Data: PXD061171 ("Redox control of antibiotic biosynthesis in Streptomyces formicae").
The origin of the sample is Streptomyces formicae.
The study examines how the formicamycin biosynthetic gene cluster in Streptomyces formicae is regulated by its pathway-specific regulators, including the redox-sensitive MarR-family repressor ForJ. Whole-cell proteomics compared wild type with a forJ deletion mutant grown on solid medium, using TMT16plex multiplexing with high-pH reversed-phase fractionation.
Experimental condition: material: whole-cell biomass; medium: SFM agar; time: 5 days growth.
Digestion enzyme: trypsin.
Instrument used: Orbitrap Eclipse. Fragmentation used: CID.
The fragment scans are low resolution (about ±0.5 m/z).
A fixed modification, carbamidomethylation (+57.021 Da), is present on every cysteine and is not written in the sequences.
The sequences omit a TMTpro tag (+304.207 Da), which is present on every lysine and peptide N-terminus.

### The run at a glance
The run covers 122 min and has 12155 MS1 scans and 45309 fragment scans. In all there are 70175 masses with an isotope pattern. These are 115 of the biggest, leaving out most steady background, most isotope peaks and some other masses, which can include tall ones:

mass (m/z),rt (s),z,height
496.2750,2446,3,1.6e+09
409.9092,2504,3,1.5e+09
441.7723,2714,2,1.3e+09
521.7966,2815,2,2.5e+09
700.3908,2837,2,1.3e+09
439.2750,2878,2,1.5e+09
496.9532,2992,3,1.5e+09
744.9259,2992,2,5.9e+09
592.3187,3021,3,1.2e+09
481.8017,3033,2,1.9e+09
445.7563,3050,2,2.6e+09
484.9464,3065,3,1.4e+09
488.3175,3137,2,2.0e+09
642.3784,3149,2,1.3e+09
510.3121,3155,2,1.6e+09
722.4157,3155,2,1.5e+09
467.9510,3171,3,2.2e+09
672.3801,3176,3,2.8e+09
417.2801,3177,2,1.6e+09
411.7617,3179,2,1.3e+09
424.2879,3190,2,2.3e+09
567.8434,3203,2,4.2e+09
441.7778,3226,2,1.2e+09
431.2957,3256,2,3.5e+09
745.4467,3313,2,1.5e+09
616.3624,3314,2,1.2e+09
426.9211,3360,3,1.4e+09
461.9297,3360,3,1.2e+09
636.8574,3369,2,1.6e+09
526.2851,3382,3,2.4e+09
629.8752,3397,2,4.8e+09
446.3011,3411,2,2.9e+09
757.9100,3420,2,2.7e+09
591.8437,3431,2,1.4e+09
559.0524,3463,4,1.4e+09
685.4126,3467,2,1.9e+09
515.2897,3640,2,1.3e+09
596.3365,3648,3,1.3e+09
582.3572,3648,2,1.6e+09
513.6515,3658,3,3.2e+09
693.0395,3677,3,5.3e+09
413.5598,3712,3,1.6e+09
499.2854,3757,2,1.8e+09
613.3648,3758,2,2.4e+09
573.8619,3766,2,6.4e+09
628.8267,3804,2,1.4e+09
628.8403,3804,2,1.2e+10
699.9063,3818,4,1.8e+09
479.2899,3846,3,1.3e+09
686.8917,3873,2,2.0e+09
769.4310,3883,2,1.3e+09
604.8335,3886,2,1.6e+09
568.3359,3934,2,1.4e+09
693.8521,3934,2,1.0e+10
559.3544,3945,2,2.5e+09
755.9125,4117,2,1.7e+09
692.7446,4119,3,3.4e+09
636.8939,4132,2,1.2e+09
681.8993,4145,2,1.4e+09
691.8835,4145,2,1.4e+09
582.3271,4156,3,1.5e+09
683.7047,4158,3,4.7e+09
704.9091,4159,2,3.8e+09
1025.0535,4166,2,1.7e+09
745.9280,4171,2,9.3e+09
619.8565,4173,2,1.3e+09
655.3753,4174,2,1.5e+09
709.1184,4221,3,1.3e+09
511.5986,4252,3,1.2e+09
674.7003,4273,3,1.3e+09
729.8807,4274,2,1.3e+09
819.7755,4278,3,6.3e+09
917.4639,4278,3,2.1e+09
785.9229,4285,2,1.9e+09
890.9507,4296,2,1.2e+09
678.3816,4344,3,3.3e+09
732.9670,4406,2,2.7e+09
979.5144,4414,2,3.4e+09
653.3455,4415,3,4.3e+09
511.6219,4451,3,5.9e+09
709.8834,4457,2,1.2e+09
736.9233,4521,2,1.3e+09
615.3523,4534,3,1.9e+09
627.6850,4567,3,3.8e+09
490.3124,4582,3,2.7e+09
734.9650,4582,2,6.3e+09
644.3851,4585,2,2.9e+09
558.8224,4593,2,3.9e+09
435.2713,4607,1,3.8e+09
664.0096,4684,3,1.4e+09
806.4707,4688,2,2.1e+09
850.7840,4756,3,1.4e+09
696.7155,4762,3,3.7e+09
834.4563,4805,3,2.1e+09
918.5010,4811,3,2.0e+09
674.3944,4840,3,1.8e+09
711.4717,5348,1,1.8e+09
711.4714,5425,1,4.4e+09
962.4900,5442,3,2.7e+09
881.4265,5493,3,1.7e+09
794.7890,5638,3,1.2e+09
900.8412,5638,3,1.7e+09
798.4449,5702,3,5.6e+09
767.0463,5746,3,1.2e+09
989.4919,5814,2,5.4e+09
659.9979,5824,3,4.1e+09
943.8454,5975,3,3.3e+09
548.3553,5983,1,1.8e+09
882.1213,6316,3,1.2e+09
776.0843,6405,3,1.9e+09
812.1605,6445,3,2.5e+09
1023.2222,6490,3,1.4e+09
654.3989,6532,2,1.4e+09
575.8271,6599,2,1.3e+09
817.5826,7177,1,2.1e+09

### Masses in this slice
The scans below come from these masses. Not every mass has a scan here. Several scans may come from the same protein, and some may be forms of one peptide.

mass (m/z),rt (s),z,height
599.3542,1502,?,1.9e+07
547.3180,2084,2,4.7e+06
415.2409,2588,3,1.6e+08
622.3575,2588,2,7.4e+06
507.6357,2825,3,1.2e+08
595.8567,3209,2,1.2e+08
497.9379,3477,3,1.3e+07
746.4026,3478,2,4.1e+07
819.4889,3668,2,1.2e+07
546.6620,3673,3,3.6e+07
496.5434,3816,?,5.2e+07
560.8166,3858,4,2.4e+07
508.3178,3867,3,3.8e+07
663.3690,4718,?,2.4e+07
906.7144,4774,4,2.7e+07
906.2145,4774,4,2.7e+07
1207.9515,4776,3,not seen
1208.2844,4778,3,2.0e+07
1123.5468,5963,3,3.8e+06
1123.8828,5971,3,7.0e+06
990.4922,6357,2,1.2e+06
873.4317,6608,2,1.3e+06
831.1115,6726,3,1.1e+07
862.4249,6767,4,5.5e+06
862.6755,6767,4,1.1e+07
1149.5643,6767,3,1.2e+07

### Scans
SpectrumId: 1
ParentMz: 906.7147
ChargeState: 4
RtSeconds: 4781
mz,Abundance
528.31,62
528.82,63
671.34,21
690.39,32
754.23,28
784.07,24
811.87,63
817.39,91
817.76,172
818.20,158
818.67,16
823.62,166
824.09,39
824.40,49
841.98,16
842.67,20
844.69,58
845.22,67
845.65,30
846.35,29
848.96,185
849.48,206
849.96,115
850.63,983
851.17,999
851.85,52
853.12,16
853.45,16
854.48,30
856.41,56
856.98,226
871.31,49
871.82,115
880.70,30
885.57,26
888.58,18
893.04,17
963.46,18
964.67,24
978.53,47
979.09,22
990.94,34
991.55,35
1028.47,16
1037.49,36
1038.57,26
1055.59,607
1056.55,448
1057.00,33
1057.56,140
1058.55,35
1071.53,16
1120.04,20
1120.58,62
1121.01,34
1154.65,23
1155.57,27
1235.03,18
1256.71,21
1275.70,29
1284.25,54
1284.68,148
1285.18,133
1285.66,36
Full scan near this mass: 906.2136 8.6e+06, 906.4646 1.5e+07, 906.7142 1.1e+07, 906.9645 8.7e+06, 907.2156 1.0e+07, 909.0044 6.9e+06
Sequence: QIGSPCTTDKPGECVQTVPLGTYYWR at M+2 - 90%
Protein: Choice-of-anchor A family protein (KY5_0764, A0A291Q2F1)
Matched peaks:
1055.59,y8
1056.55,y8 13C
848.96,b10++
1284.25,b18++
1037.49,y8-H2O
690.39,b4
1154.65,y9

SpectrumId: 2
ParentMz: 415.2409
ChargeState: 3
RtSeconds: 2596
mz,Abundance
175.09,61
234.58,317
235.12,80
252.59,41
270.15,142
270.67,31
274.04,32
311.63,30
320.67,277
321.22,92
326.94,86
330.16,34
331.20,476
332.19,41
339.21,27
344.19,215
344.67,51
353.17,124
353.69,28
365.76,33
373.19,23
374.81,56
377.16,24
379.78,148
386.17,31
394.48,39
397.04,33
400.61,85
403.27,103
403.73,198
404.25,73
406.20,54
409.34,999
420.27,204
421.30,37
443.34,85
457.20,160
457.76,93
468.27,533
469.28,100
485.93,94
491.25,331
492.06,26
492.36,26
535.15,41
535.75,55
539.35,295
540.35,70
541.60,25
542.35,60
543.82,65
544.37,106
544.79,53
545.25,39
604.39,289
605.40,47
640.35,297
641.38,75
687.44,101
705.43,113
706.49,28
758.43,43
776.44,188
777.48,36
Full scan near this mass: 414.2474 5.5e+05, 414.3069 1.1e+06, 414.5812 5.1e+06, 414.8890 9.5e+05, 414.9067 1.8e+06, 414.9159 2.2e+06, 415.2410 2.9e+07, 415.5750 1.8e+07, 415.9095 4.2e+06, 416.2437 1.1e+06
Sequence: DALTAHGVR - 99%
Protein: D-alanyl-D-alanine carboxypeptidase (KY5_3125c, A0A291Q9J2)
Matched peaks:
409.34,p-H2O+++
468.27,y4
331.20,y3
491.25,b2
234.58,y4++
640.35,y6
539.35,y5
604.39,b3
320.67,y6++
344.19,b4-H2O++
420.27,b1
403.73,y8-H2O++
776.44,b5
457.20,b6++
379.78,b5-H2O++
270.15,y5++
353.17,b4++
705.43,b4
687.44,b4-H2O
469.28,y4 13C
485.93,b7++
641.38,y6 13C
540.35,y5 13C
175.09,y1
605.40,b3 13C
758.43,b5-H2O
421.30,b1 13C
777.48,b5 13C
706.49,b4 13C
492.06,b2 13C

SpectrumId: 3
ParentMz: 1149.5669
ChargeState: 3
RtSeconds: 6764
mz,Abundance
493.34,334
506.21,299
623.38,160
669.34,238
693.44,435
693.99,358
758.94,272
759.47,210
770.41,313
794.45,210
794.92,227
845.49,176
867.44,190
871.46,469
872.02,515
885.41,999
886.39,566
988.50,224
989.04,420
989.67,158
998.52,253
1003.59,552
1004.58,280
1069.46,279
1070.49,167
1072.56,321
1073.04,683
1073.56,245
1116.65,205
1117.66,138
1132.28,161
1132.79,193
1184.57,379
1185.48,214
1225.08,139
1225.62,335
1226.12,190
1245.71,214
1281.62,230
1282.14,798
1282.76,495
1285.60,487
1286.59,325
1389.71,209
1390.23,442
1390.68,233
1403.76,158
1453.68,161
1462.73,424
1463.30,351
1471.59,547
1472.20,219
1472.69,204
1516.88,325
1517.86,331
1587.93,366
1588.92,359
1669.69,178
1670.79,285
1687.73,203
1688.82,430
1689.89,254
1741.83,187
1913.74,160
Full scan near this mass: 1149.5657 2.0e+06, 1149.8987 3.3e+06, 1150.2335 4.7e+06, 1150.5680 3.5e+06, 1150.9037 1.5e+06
Sequence: ALQDATVLESALATADTWTDALDTYDTDR - 99%
Protein: Salicylate hydroxylase (KY5_6593c, A0A291QIS9)
Matched peaks:
885.41,y7
1282.14,b22++
886.39,y7 13C
1003.59,b7
1471.59,y12
1285.60,y11
1688.82,b14
1184.57,y10
1587.93,b13
1588.92,b13 13C
1225.62,b21++
1517.86,b12 13C
1516.88,b12
1286.59,y11 13C
1072.56,b18-H2O++
770.41,y6
506.21,y4
1004.58,b7 13C
1069.46,y9
758.94,b12++
1689.89,b14 13C
998.52,y8
669.34,y5
988.50,b17++
1245.71,b9
1185.48,y10 13C
794.45,b13++
1389.71,b24++
1116.65,b8
1687.73,y14
867.44,y7-H2O
1669.69,y14-H2O
1070.49,y9 13C
1132.28,b19++
1453.68,y12-H2O
623.38,b9++
1403.76,b11
1117.66,b8 13C

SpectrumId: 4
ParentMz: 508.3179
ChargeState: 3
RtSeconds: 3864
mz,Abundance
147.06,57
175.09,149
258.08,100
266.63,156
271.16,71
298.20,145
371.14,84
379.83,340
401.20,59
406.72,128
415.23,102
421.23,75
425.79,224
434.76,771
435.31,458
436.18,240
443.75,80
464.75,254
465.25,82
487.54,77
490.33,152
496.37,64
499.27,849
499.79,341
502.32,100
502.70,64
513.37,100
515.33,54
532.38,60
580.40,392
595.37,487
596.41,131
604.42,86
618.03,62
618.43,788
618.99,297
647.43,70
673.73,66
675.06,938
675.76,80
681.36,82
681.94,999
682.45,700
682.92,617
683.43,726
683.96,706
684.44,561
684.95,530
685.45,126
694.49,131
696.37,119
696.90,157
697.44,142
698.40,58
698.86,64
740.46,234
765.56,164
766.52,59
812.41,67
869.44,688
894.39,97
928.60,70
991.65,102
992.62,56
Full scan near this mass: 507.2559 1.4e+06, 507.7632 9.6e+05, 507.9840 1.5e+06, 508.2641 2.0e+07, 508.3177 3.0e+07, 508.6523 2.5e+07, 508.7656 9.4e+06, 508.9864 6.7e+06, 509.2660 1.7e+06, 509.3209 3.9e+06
Sequence: ARPEAVPPLLR - 99%
Protein: Malonyl CoA-acyl carrier protein transacylase (KY5_7338, A0A291QLG2)
Matched peaks:
675.06,b10++
618.43,b9++
595.37,y5
379.83,b4++
464.75,b6++
740.46,b4-H2O
765.56,y7
266.63,b2++
175.09,y1
298.20,y5++
694.49,y6
596.41,y5 13C
991.65,y9
415.23,b5++
513.37,b7++
502.32,p-H2O+++
894.39,y8
487.54,y9-H2O++
271.16,y2-NH3
928.60,b6
812.41,b5-NH3
496.37,y9++
532.38,b2
401.20,y3
766.52,y7 13C
992.62,y9 13C
515.33,b2-NH3

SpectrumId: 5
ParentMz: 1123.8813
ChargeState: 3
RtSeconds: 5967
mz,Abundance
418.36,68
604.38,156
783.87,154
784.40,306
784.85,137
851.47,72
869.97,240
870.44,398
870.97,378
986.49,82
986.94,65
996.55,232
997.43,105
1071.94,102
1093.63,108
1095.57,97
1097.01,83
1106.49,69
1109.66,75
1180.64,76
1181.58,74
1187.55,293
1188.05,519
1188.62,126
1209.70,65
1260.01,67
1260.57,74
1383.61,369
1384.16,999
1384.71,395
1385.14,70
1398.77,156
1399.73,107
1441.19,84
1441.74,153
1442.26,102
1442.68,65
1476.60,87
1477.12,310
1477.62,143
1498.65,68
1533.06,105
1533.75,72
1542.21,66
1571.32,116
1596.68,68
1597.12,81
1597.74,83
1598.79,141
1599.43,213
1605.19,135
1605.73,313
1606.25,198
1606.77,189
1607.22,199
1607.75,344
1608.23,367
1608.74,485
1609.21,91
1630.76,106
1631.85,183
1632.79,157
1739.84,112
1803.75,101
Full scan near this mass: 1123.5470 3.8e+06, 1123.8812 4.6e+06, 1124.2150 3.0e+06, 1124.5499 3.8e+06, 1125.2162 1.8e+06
Sequence: LADGGYDLVFCDGDRTESLEYLAESLR at M+1 - 90%
Protein: O-methyltransferase (KY5_5252c, A0A291QEP1)
Matched peaks:
1383.61,y24++
784.40,y13++
1187.55,y20++
869.97,y15++
996.55,b7
604.38,b3
1093.63,y9
1630.76,b12
997.43,b7 13C
1476.60,y26++
1597.74,b26++
1180.64,y10
1109.66,b8
851.47,y7
418.36,b1
1260.01,b20++

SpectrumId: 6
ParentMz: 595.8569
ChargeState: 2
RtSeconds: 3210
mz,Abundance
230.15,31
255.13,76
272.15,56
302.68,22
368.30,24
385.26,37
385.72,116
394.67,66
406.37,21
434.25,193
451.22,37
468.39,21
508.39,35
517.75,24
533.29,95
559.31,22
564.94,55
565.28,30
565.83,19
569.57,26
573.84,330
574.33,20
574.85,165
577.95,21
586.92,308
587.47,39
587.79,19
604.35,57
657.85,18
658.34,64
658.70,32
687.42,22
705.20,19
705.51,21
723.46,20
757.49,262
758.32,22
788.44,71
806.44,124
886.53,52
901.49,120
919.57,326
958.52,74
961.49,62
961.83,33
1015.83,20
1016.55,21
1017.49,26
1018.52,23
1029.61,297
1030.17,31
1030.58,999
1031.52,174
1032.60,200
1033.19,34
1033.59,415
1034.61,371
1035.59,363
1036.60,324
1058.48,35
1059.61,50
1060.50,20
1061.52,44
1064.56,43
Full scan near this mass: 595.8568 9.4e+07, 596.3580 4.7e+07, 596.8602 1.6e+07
Sequence: EVATTLPR - 99%
Protein: Amidase (KY5_0557, A0A291Q255)
Matched peaks:
919.57,b6
586.92,p-H2O++
757.49,y7
434.25,b1
806.44,b5
901.49,b6-H2O
533.29,b2
255.13,y2-NH3
788.44,b5-H2O
658.34,y6
604.35,b3
272.15,y2
385.26,y3
368.30,y3-NH3
758.32,y7 13C
687.42,b4-H2O
705.51,b4
1016.55,b7
406.37,a1

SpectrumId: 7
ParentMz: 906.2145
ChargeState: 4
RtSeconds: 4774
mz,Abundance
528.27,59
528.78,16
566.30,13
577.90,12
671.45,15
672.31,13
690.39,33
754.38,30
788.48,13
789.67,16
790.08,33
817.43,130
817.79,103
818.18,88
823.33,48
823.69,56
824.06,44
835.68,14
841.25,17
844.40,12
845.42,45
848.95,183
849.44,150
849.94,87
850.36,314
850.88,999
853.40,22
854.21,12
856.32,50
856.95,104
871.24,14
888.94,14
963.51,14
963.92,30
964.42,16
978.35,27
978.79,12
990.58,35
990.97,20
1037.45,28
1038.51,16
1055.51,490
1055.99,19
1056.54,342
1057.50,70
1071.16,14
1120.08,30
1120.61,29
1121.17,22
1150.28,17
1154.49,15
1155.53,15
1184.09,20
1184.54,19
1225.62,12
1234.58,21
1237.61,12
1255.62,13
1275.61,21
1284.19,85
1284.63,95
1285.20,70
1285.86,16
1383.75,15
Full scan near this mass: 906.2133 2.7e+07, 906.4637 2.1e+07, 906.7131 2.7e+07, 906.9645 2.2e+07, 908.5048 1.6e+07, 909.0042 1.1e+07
Sequence: QIGSPCTTDKPGECVQTVPLGTYYWR - 90%
Protein: Choice-of-anchor A family protein (KY5_0764, A0A291Q2F1)
Matched peaks:
1055.51,y8
848.95,b10++
1284.63,b18++
845.42,y6
990.58,b13++
690.39,b4
1120.08,b15++
1037.45,y8-H2O
978.35,y22+++
1234.58,b17++
1038.51,y8-H2O 13C

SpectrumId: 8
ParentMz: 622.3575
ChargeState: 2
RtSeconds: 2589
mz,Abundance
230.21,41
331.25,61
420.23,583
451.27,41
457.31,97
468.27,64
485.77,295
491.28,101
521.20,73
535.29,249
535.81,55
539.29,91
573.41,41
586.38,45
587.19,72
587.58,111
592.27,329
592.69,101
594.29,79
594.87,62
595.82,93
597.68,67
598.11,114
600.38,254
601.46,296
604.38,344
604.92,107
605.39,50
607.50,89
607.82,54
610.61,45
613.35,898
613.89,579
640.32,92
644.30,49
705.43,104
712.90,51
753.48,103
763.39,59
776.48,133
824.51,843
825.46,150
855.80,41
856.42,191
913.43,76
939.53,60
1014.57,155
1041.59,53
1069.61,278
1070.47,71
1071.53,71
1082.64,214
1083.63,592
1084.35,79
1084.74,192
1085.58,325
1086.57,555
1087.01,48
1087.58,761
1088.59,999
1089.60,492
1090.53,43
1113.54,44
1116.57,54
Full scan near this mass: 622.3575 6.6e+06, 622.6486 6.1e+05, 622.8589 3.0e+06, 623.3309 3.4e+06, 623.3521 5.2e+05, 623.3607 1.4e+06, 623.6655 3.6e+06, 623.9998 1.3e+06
The same neutral mass as scan 2, at another charge and at about the same time. Recurring here: scan 2's b4, b5, b6++, b7++, y3, y4, y5 and y6.
Sequence: DALTAHGVR - 99%
Protein: D-alanyl-D-alanine carboxypeptidase (KY5_3125c, A0A291Q9J2)
Matched peaks:
613.35,p-H2O++
824.51,y8
420.23,b1
604.38,b3
485.77,b7++
1069.61,b8
535.29,b8++
825.46,y8 13C
776.48,b5
705.43,b4
753.48,y7
491.28,b2
457.31,b6++
640.32,y6
539.29,y5
913.43,b6
1070.47,b8 13C
468.27,y4
331.25,y3
1041.59,a8
586.38,b3-H2O
451.27,y4-NH3

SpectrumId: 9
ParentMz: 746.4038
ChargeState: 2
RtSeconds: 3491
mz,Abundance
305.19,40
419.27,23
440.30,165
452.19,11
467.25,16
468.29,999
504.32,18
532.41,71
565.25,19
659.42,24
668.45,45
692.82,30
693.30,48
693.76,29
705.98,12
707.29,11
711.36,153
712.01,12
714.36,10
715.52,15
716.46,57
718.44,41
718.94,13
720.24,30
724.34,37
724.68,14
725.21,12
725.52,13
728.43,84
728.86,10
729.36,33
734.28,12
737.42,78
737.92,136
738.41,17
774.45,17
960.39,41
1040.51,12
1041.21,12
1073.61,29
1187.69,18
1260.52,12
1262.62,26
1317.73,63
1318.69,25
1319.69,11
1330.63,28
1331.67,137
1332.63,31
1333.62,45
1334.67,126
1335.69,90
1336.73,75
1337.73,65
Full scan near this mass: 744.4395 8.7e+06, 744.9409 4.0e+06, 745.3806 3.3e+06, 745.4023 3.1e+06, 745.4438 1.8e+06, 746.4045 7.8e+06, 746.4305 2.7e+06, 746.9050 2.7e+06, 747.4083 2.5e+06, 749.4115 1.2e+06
Sequence: NLWTNQGAGAR - 90%
Protein: DNA 3'-5' helicase (KY5_4888, A0A291QEG4)
Matched peaks:
737.42,p-H2O++
532.41,b2
1317.73,b10
718.44,b3
960.39,y9
1073.61,y10
1318.69,b10 13C
419.27,b1

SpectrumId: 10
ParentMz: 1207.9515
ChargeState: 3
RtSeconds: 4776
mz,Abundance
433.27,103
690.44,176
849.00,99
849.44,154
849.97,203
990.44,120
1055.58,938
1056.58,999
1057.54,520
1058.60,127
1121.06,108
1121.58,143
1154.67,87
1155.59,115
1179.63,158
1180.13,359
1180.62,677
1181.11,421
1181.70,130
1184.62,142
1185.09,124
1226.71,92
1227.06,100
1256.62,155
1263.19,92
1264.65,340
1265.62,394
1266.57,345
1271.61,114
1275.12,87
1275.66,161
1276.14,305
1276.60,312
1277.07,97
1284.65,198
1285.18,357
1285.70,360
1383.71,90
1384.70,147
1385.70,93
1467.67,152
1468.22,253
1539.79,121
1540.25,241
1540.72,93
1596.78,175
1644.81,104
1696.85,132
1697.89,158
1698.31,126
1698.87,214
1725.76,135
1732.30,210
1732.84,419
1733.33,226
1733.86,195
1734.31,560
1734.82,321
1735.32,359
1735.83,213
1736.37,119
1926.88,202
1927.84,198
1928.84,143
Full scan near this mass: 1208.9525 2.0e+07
The same neutral mass as scan 7, at another charge and at about the same time. Shared peaks include that scan's b4, b10++, b13++, b18++ and y8.
Sequence: QIGSPCTTDKPGECVQTVPLGTYYWR - 90%
Protein: Choice-of-anchor A family protein (KY5_0764, A0A291Q2F1)
Matched peaks:
1055.58,y8
1264.65,b9
1468.22,b22++
1284.65,b18++
690.44,b4
1697.89,b10 13C
1179.63,y17++
849.44,b10++
1121.58,a8
1696.85,b10
990.44,b13++
433.27,b1
1383.71,y11
1154.67,y9
1275.12,b18-H2O++

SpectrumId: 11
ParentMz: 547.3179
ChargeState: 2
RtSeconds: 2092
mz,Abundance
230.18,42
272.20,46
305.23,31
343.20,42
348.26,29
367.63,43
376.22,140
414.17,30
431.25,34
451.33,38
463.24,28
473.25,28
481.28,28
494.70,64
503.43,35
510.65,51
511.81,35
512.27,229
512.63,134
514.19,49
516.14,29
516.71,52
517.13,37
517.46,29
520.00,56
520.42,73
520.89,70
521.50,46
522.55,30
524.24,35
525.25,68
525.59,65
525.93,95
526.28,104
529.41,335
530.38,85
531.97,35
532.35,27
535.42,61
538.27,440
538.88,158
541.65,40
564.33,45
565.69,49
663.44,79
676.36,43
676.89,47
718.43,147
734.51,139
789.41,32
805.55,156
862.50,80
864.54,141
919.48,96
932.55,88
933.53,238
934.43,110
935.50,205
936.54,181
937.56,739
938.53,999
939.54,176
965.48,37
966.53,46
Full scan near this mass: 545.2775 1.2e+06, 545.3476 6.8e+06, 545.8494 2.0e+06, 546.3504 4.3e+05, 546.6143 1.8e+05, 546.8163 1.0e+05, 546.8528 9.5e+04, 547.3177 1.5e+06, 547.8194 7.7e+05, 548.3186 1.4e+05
Sequence: ASTVAAGGR - 99%
Protein: D-alanyl-D-alanine carboxypeptidase (KY5_3125c, A0A291Q9J2)
Matched peaks:
538.27,p-H2O++
805.55,b6
718.43,y8
376.22,b1
734.51,b5
919.48,b8
530.38,y6
862.50,b7
663.44,b4
272.20,y3-NH3
564.33,b3
343.20,y4-NH3
431.25,y5
348.26,a1
463.24,b2

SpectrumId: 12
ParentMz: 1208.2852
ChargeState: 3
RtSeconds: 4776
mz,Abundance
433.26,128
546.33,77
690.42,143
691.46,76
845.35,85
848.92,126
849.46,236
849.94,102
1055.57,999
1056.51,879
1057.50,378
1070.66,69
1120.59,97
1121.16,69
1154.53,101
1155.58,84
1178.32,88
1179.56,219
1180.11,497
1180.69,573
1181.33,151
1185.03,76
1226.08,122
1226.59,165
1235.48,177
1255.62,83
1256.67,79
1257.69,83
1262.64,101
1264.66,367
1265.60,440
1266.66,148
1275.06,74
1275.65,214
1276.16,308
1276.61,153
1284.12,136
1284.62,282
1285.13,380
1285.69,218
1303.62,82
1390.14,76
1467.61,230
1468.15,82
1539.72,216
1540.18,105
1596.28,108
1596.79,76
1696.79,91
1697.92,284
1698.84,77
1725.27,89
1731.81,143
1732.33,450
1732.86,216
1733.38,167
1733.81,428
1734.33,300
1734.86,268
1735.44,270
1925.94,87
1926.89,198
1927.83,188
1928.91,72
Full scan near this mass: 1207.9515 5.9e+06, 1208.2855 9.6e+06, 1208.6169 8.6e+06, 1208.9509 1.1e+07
Sequence: QIGSPCTTDKPGECVQTVPLGTYYWR at M+1 - 90%
Protein: Choice-of-anchor A family protein (KY5_0764, A0A291Q2F1)
Matched peaks:
1055.57,y8
1180.11,y17++
1264.66,b9
1284.62,b18++
849.46,b10++
690.42,b4
433.26,b1
1226.08,b17-NH3++ or b17-H2O++
1154.53,y9
1696.79,b10
1925.94,y16
845.35,y6
1155.58,y9 13C
1255.62,y10
1468.15,b22++
1256.67,y10 13C
546.33,b2
691.46,b4 13C
1275.06,b18-H2O++
1070.66,b14++

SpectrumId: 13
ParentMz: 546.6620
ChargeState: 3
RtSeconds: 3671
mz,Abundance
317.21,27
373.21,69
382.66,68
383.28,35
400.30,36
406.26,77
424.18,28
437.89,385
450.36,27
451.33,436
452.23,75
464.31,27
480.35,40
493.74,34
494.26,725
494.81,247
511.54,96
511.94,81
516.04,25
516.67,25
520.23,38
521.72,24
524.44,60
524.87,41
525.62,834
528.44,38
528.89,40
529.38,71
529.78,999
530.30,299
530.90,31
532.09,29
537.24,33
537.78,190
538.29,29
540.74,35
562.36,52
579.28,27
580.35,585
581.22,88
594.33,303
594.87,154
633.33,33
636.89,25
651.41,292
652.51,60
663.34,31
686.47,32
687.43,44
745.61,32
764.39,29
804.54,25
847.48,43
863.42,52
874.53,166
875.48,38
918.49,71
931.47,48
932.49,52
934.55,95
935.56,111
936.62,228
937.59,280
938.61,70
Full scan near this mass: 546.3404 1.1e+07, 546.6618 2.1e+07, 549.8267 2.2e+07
Sequence: AQQIEIAEK - 99%
Protein: Putative secreted protein (KY5_3294c, A0A291Q9K9)
Matched peaks:
529.78,b7++
494.26,b6++
580.35,y2
451.33,y1
437.89,b5++
594.33,b8++
651.41,y3
874.53,b5
581.22,y2 13C
452.23,y1 13C
652.51,y3 13C
875.48,b5 13C
764.39,y4

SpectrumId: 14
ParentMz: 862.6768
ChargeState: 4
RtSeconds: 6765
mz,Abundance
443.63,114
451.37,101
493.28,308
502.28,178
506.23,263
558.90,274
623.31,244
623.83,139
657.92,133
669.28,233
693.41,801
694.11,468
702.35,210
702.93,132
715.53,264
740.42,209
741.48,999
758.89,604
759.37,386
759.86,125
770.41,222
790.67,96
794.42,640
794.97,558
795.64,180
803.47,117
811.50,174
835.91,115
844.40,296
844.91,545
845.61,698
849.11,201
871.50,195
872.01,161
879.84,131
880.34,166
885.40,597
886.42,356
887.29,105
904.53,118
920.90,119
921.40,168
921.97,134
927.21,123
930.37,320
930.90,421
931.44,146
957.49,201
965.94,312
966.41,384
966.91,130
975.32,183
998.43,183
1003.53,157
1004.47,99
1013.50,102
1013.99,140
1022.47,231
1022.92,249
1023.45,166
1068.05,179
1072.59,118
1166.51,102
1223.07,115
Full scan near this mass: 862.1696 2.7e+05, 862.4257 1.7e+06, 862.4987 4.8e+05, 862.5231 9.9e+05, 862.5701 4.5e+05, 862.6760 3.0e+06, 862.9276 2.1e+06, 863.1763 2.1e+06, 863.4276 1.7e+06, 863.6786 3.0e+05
Sequence: ALQDATVLESALATADTWTDALDTYDTDR at M+1 - 99%
Protein: Salicylate hydroxylase (KY5_6593c, A0A291QIS9)
Matched peaks:
885.40,y7
930.90,y16++
966.41,y17++
886.42,y7 13C
844.40,y14++
506.23,y4
669.28,y5
1022.47,y18++
770.41,y6
998.43,y8
1003.53,b7
879.84,y15++
904.53,b6
803.47,b5
1166.51,y10-H2O or y21++
1004.47,b7 13C

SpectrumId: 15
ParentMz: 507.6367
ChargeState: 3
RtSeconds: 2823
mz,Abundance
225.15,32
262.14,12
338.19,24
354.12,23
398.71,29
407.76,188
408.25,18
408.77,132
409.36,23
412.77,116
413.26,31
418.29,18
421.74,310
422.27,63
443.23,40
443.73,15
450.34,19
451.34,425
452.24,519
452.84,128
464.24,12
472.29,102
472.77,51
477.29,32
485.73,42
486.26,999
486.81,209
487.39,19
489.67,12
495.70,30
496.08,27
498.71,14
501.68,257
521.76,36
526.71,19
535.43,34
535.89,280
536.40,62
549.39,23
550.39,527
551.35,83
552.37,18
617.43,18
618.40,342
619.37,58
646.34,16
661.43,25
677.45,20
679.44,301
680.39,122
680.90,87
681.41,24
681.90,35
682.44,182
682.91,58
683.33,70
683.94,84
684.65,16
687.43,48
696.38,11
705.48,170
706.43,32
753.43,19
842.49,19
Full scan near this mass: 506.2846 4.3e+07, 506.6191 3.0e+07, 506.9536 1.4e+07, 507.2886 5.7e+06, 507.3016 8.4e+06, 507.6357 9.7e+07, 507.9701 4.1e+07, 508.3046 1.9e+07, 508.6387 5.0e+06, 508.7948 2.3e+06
Sequence: IAESHEVK - 99%
Protein: Putative secreted protein (KY5_3294c, A0A291Q9K9)
Matched peaks:
486.26,b6++
550.39,y2
452.24,y5++
451.34,y1
618.40,b3
421.74,b5++
679.44,y3
535.89,b7++
501.68,p-H2O+++
705.48,b4
680.39,y3 13C
412.77,b5-H2O++
472.29,b2-NH3
551.35,y2 13C
619.37,b3 13C
687.43,b4-H2O
706.43,b4 13C
477.29,b6-H2O++
661.43,y3-H2O
842.49,b5

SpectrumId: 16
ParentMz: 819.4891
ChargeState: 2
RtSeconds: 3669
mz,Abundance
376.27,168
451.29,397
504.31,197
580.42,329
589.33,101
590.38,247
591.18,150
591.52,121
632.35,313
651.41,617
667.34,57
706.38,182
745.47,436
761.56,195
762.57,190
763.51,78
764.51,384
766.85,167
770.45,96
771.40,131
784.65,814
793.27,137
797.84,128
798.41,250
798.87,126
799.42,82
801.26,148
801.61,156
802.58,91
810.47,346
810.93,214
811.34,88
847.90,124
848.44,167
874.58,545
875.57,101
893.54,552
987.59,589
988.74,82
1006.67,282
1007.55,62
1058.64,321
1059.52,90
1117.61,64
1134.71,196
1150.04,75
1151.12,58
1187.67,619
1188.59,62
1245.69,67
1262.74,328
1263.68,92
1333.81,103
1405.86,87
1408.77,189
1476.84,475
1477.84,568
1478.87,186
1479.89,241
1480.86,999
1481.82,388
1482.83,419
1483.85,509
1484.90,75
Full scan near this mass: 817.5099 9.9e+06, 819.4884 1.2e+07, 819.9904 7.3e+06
The same neutral mass as scan 13, in a different charge state and at about the same time. Recurring here: scan 13's b5, y1, y2, y3 and y4.
Sequence: AQQIEIAEK - 99%
Protein: Putative secreted protein (KY5_3294c, A0A291Q9K9)
Matched peaks:
1187.67,b8
651.41,y3
987.59,b6
893.54,y5
874.58,b5
745.47,b4
451.29,y1
764.51,y4
810.47,p-H2O++
580.42,y2
1262.74,y8
1058.64,b7
632.35,b3
1006.67,y6
504.31,b2
1134.71,y7
376.27,b1
1263.68,y8 13C
1059.52,b7 13C
988.74,b6 13C
1245.69,y8-NH3
1117.61,y7-NH3
1188.59,b8 13C
1007.55,y6 13C

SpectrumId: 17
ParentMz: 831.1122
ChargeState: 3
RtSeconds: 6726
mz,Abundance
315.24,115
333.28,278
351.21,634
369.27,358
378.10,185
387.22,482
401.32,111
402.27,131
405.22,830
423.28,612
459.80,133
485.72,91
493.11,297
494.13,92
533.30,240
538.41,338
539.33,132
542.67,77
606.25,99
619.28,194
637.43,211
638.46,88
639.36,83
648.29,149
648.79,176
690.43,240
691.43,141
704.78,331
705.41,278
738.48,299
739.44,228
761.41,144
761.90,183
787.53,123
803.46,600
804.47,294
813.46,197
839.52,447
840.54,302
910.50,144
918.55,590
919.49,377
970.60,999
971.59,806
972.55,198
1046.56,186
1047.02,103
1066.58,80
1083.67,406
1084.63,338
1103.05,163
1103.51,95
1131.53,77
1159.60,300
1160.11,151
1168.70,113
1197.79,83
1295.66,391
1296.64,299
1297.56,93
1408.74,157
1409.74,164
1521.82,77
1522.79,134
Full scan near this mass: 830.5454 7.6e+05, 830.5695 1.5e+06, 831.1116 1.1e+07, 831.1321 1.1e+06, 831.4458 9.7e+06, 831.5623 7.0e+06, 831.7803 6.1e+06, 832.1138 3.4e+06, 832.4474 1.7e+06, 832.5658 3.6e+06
Sequence: EANALDFDDLIMTTVHLLR - 99%
Protein: DNA 3'-5' helicase (KY5_4888, A0A291QEG4)
Matched peaks:
970.60,y8
803.46,b5
918.55,b6
839.52,y7
1083.67,y9
1295.66,b9
919.49,b6 13C
538.41,y4
1084.63,y9 13C
704.78,b10++
840.54,y7 13C
1159.60,b18++
738.48,y6
1296.64,b9 13C
804.47,b5 13C
533.30,b7++ or y9-H2O++
690.43,b4
637.43,y5
619.28,b3
648.79,b9++
1409.74,y12-NH3
1103.05,b17++
1408.74,b10
761.41,b11++
691.43,b4 13C
459.80,b6++
539.33,y4 13C
402.27,b5++
787.53,y13++
401.32,y3
485.72,y8++
638.46,y5 13C
1066.58,y9-NH3
542.67,y9++
1521.82,b11

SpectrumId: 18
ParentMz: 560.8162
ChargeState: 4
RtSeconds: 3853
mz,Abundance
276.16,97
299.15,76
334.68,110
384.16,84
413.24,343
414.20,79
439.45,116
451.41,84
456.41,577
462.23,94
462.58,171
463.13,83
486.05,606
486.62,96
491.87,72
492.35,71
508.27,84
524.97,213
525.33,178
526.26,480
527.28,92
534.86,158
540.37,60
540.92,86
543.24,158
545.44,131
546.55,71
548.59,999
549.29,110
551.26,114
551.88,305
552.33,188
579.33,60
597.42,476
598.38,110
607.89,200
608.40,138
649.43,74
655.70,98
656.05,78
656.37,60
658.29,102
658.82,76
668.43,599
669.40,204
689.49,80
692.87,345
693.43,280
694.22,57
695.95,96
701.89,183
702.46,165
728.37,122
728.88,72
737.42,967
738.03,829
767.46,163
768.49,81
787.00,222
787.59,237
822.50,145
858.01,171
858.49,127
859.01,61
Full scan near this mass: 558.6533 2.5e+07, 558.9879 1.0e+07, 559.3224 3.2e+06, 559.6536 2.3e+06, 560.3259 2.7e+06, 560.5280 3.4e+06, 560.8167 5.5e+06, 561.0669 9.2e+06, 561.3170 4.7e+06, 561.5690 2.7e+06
Sequence: ANRPEGTALTSAVAALHTR - 99%
Protein: Malonyl CoA-acyl carrier protein transacylase (KY5_7338, A0A291QLG2)
Matched peaks:
737.42,b12++
668.43,y6
526.26,y4
597.42,y5
692.87,b11-H2O++
413.24,y3
787.00,b13++
669.40,y6 13C
607.89,b9++
701.89,b11++
858.01,b15++
767.46,y7
822.50,b14++
334.68,y6++
598.38,y5 13C
658.29,b10++
276.16,y2
527.28,y4 13C
508.27,y4-H2O
768.49,y7 13C
414.20,y3 13C
299.15,y5++
649.43,b10-H2O++
579.33,y5-H2O
656.37,y13++

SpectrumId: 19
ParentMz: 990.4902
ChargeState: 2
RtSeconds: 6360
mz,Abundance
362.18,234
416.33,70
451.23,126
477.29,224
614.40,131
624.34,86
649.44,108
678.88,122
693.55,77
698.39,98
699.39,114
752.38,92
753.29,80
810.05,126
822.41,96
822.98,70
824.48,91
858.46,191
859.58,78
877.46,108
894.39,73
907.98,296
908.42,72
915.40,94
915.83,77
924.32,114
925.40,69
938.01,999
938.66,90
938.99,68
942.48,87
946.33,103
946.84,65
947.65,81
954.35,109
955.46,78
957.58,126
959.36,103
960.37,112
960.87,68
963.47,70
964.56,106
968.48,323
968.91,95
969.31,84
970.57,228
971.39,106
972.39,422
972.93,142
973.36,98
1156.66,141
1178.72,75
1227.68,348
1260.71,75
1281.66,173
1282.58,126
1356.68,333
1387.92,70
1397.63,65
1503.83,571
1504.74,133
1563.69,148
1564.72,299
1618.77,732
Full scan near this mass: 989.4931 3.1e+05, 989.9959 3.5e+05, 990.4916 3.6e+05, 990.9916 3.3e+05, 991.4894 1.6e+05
Sequence: QGGFLYDAAEFDPVF - 90%
Protein: Malonyl CoA-acyl carrier protein transacylase (KY5_7338, A0A291QLG2)
Matched peaks:
1618.77,b12
1503.83,b11
1227.68,b9
1356.68,b10
362.18,y3
970.57,b6
477.29,y4
1156.66,b8
1504.74,b11 13C
877.46,y8-H2O
971.39,b6 13C
824.48,y7
942.48,a6
624.34,y5

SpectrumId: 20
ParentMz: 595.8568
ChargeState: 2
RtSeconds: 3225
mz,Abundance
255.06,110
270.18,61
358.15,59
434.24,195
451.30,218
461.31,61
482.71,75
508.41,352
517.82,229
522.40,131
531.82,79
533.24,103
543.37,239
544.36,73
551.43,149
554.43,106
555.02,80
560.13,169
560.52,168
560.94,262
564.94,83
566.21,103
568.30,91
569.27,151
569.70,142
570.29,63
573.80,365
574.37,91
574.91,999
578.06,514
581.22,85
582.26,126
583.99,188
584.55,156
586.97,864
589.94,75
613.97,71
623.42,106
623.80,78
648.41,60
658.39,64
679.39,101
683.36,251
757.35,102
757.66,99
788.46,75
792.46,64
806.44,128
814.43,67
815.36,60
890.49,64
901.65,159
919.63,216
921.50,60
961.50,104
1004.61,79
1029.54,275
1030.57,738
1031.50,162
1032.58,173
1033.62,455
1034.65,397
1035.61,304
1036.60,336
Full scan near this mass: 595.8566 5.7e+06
Same precursor as scan 6 and at about the same time. Shared peaks include scan 6's b1, b2, b5, b6, y6 and y7.
Sequence: EVATTLPR - 90%
Protein: Amidase (KY5_0557, A0A291Q255)
Matched peaks:
586.97,p-H2O++
919.63,b6
434.24,b1
901.65,b6-H2O
569.27,y5-H2O
806.44,b5
255.06,y2-NH3
533.24,b2
757.35,y7
788.46,b5-H2O
658.39,y6

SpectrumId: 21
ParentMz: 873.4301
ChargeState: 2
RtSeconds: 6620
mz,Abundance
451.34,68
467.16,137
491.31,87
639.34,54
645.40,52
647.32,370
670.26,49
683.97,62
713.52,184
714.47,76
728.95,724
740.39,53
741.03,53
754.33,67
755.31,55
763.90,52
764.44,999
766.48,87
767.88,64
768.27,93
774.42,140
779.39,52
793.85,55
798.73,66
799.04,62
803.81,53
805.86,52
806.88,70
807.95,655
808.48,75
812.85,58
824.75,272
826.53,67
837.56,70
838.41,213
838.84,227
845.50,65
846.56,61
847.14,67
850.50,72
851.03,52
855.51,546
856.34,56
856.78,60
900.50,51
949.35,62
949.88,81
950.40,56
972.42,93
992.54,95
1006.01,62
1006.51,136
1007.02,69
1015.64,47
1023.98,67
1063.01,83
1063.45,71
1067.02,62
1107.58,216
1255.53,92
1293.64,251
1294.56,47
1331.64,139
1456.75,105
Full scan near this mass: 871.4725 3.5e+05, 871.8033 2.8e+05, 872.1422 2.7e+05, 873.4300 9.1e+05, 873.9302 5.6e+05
Sequence: GEPWFADWYASL - 85%
Protein: D-alanyl-D-alanine carboxypeptidase (KY5_3125c, A0A291Q9J2)
Matched peaks:
1293.64,b8
1107.58,b7
774.42,b4
1456.75,b9
992.54,b6
972.42,y8
1255.53,y10
491.31,b2
754.33,y6
639.34,y5
1294.56,b8 13C

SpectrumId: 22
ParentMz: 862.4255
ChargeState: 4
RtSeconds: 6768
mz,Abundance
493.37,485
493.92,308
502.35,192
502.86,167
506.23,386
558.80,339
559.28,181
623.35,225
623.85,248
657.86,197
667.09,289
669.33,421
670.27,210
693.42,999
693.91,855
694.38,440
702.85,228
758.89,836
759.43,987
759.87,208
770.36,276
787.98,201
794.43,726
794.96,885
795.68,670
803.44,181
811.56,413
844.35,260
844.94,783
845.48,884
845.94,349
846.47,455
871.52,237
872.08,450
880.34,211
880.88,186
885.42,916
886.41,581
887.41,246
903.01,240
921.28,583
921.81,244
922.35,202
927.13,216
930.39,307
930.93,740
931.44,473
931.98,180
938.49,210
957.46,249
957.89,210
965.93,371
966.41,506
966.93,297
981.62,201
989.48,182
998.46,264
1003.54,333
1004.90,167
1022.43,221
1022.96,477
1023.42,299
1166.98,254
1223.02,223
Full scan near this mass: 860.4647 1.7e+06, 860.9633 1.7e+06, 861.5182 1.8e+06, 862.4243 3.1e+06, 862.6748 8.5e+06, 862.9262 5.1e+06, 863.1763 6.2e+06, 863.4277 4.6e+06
The same neutral mass as scan 3, at another charge and at about the same time. The peaks in common include scan 3's b7, y4, y5, y6, y7 and y8.
Sequence: ALQDATVLESALATADTWTDALDTYDTDR - 90%
Protein: Salicylate hydroxylase (KY5_6593c, A0A291QIS9)
Matched peaks:
885.42,y7
886.41,y7 13C
966.41,y17++
1022.96,y18++
669.33,y5
506.23,y4
1003.54,b7
930.39,y16++
770.36,y6
998.46,y8
844.35,y14++
1223.02,y22++
670.27,y5 13C
938.49,b16++
880.88,b15++
803.44,b5

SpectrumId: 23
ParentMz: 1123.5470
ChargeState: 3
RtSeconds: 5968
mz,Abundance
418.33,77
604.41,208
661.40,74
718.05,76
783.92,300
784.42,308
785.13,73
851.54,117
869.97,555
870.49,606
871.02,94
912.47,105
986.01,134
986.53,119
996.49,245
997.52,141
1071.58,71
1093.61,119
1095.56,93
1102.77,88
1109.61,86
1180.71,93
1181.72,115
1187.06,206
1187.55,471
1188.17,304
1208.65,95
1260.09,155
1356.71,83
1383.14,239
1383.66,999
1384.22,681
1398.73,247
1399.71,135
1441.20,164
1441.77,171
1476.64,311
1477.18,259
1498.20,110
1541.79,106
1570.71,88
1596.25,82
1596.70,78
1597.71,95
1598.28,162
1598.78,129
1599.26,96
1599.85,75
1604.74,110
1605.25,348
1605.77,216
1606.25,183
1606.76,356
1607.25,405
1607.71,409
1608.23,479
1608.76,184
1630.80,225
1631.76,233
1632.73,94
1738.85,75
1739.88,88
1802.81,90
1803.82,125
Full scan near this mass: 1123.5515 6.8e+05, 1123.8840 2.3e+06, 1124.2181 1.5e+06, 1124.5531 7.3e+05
Sequence: LADGGYDLVFCDGDRTESLEYLAESLR - 99%
Protein: O-methyltransferase (KY5_5252c, A0A291QEP1)
Matched peaks:
869.97,y15++
1187.55,y20++
1476.64,y26++
783.92,y13++
996.49,b7
1383.14,y24++
1631.76,b12 13C
1630.80,b12
604.41,b3
1260.09,b20++
997.52,b7 13C
1093.61,y9
851.54,y7
1498.20,b24++
1597.71,b26++
1208.65,b9
1180.71,y10
1802.81,b14
1739.88,y15 13C
1109.61,b8
418.33,b1
1738.85,y15
661.40,b4

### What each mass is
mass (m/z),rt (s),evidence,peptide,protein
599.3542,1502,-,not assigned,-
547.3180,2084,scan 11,ASTVAAGGR,D-alanyl-D-alanine carboxypeptidase (A0A291Q9J2)
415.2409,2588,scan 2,DALTAHGVR,D-alanyl-D-alanine carboxypeptidase (A0A291Q9J2)
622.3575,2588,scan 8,DALTAHGVR,D-alanyl-D-alanine carboxypeptidase (A0A291Q9J2)
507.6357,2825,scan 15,IAESHEVK,Putative secreted protein (A0A291Q9K9)
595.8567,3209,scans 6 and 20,EVATTLPR,Amidase (A0A291Q255)
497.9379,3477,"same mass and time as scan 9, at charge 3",NLWTNQGAGAR,DNA 3'-5' helicase (A0A291QEG4)
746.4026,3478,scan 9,NLWTNQGAGAR,DNA 3'-5' helicase (A0A291QEG4)
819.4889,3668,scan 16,AQQIEIAEK,Putative secreted protein (A0A291Q9K9)
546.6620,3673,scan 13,AQQIEIAEK,Putative secreted protein (A0A291Q9K9)
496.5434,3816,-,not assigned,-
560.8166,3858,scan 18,ANRPEGTALTSAVAALHTR,Malonyl CoA-acyl carrier protein transacylase (A0A291QLG2)
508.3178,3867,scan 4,ARPEAVPPLLR,Malonyl CoA-acyl carrier protein transacylase (A0A291QLG2)
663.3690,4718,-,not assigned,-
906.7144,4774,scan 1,QIGSPCTTDKPGECVQTVPLGTYYWR at M+2,Choice-of-anchor A family protein (A0A291Q2F1)
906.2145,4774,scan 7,QIGSPCTTDKPGECVQTVPLGTYYWR,Choice-of-anchor A family protein (A0A291Q2F1)
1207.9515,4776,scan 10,QIGSPCTTDKPGECVQTVPLGTYYWR,Choice-of-anchor A family protein (A0A291Q2F1)
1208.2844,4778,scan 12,QIGSPCTTDKPGECVQTVPLGTYYWR at M+1,Choice-of-anchor A family protein (A0A291Q2F1)
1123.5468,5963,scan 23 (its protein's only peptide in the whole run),LADGGYDLVFCDGDRTESLEYLAESLR,O-methyltransferase (A0A291QEP1) (rests on one peptide)
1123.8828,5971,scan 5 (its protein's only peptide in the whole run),LADGGYDLVFCDGDRTESLEYLAESLR at M+1,O-methyltransferase (A0A291QEP1) (rests on one peptide)
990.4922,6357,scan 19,QGGFLYDAAEFDPVF,Malonyl CoA-acyl carrier protein transacylase (A0A291QLG2)
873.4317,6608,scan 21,GEPWFADWYASL,D-alanyl-D-alanine carboxypeptidase (A0A291Q9J2)
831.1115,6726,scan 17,EANALDFDDLIMTTVHLLR,DNA 3'-5' helicase (A0A291QEG4)
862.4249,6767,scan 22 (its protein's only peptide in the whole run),ALQDATVLESALATADTWTDALDTYDTDR,Salicylate hydroxylase (A0A291QIS9) (rests on one peptide)
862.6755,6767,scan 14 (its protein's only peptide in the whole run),ALQDATVLESALATADTWTDALDTYDTDR at M+1,Salicylate hydroxylase (A0A291QIS9) (rests on one peptide)
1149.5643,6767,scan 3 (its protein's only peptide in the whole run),ALQDATVLESALATADTWTDALDTYDTDR,Salicylate hydroxylase (A0A291QIS9) (rests on one peptide)

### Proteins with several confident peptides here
- Scans 2, 8, 11 and 21: 3 peptides of D-alanyl-D-alanine carboxypeptidase (KY5_3125c, A0A291Q9J2). These scans cover residues 236-244, 290-298 and 407-418 of its 530 residues.
- Scans 4, 18 and 19: 3 peptides of Malonyl CoA-acyl carrier protein transacylase (KY5_7338, A0A291QLG2). These scans cover residues 874-892, 1633-1643 and 1829-1843 of its 3776 residues.
- Scans 9 and 17: 2 peptides of DNA 3'-5' helicase (KY5_4888, A0A291QEG4). These scans cover residues 246-264 and 377-387 of its 854 residues.
- Scans 13, 15 and 16: 2 peptides of Putative secreted protein (KY5_3294c, A0A291Q9K9). These scans cover residues 96-104 and 203-210 of its 239 residues.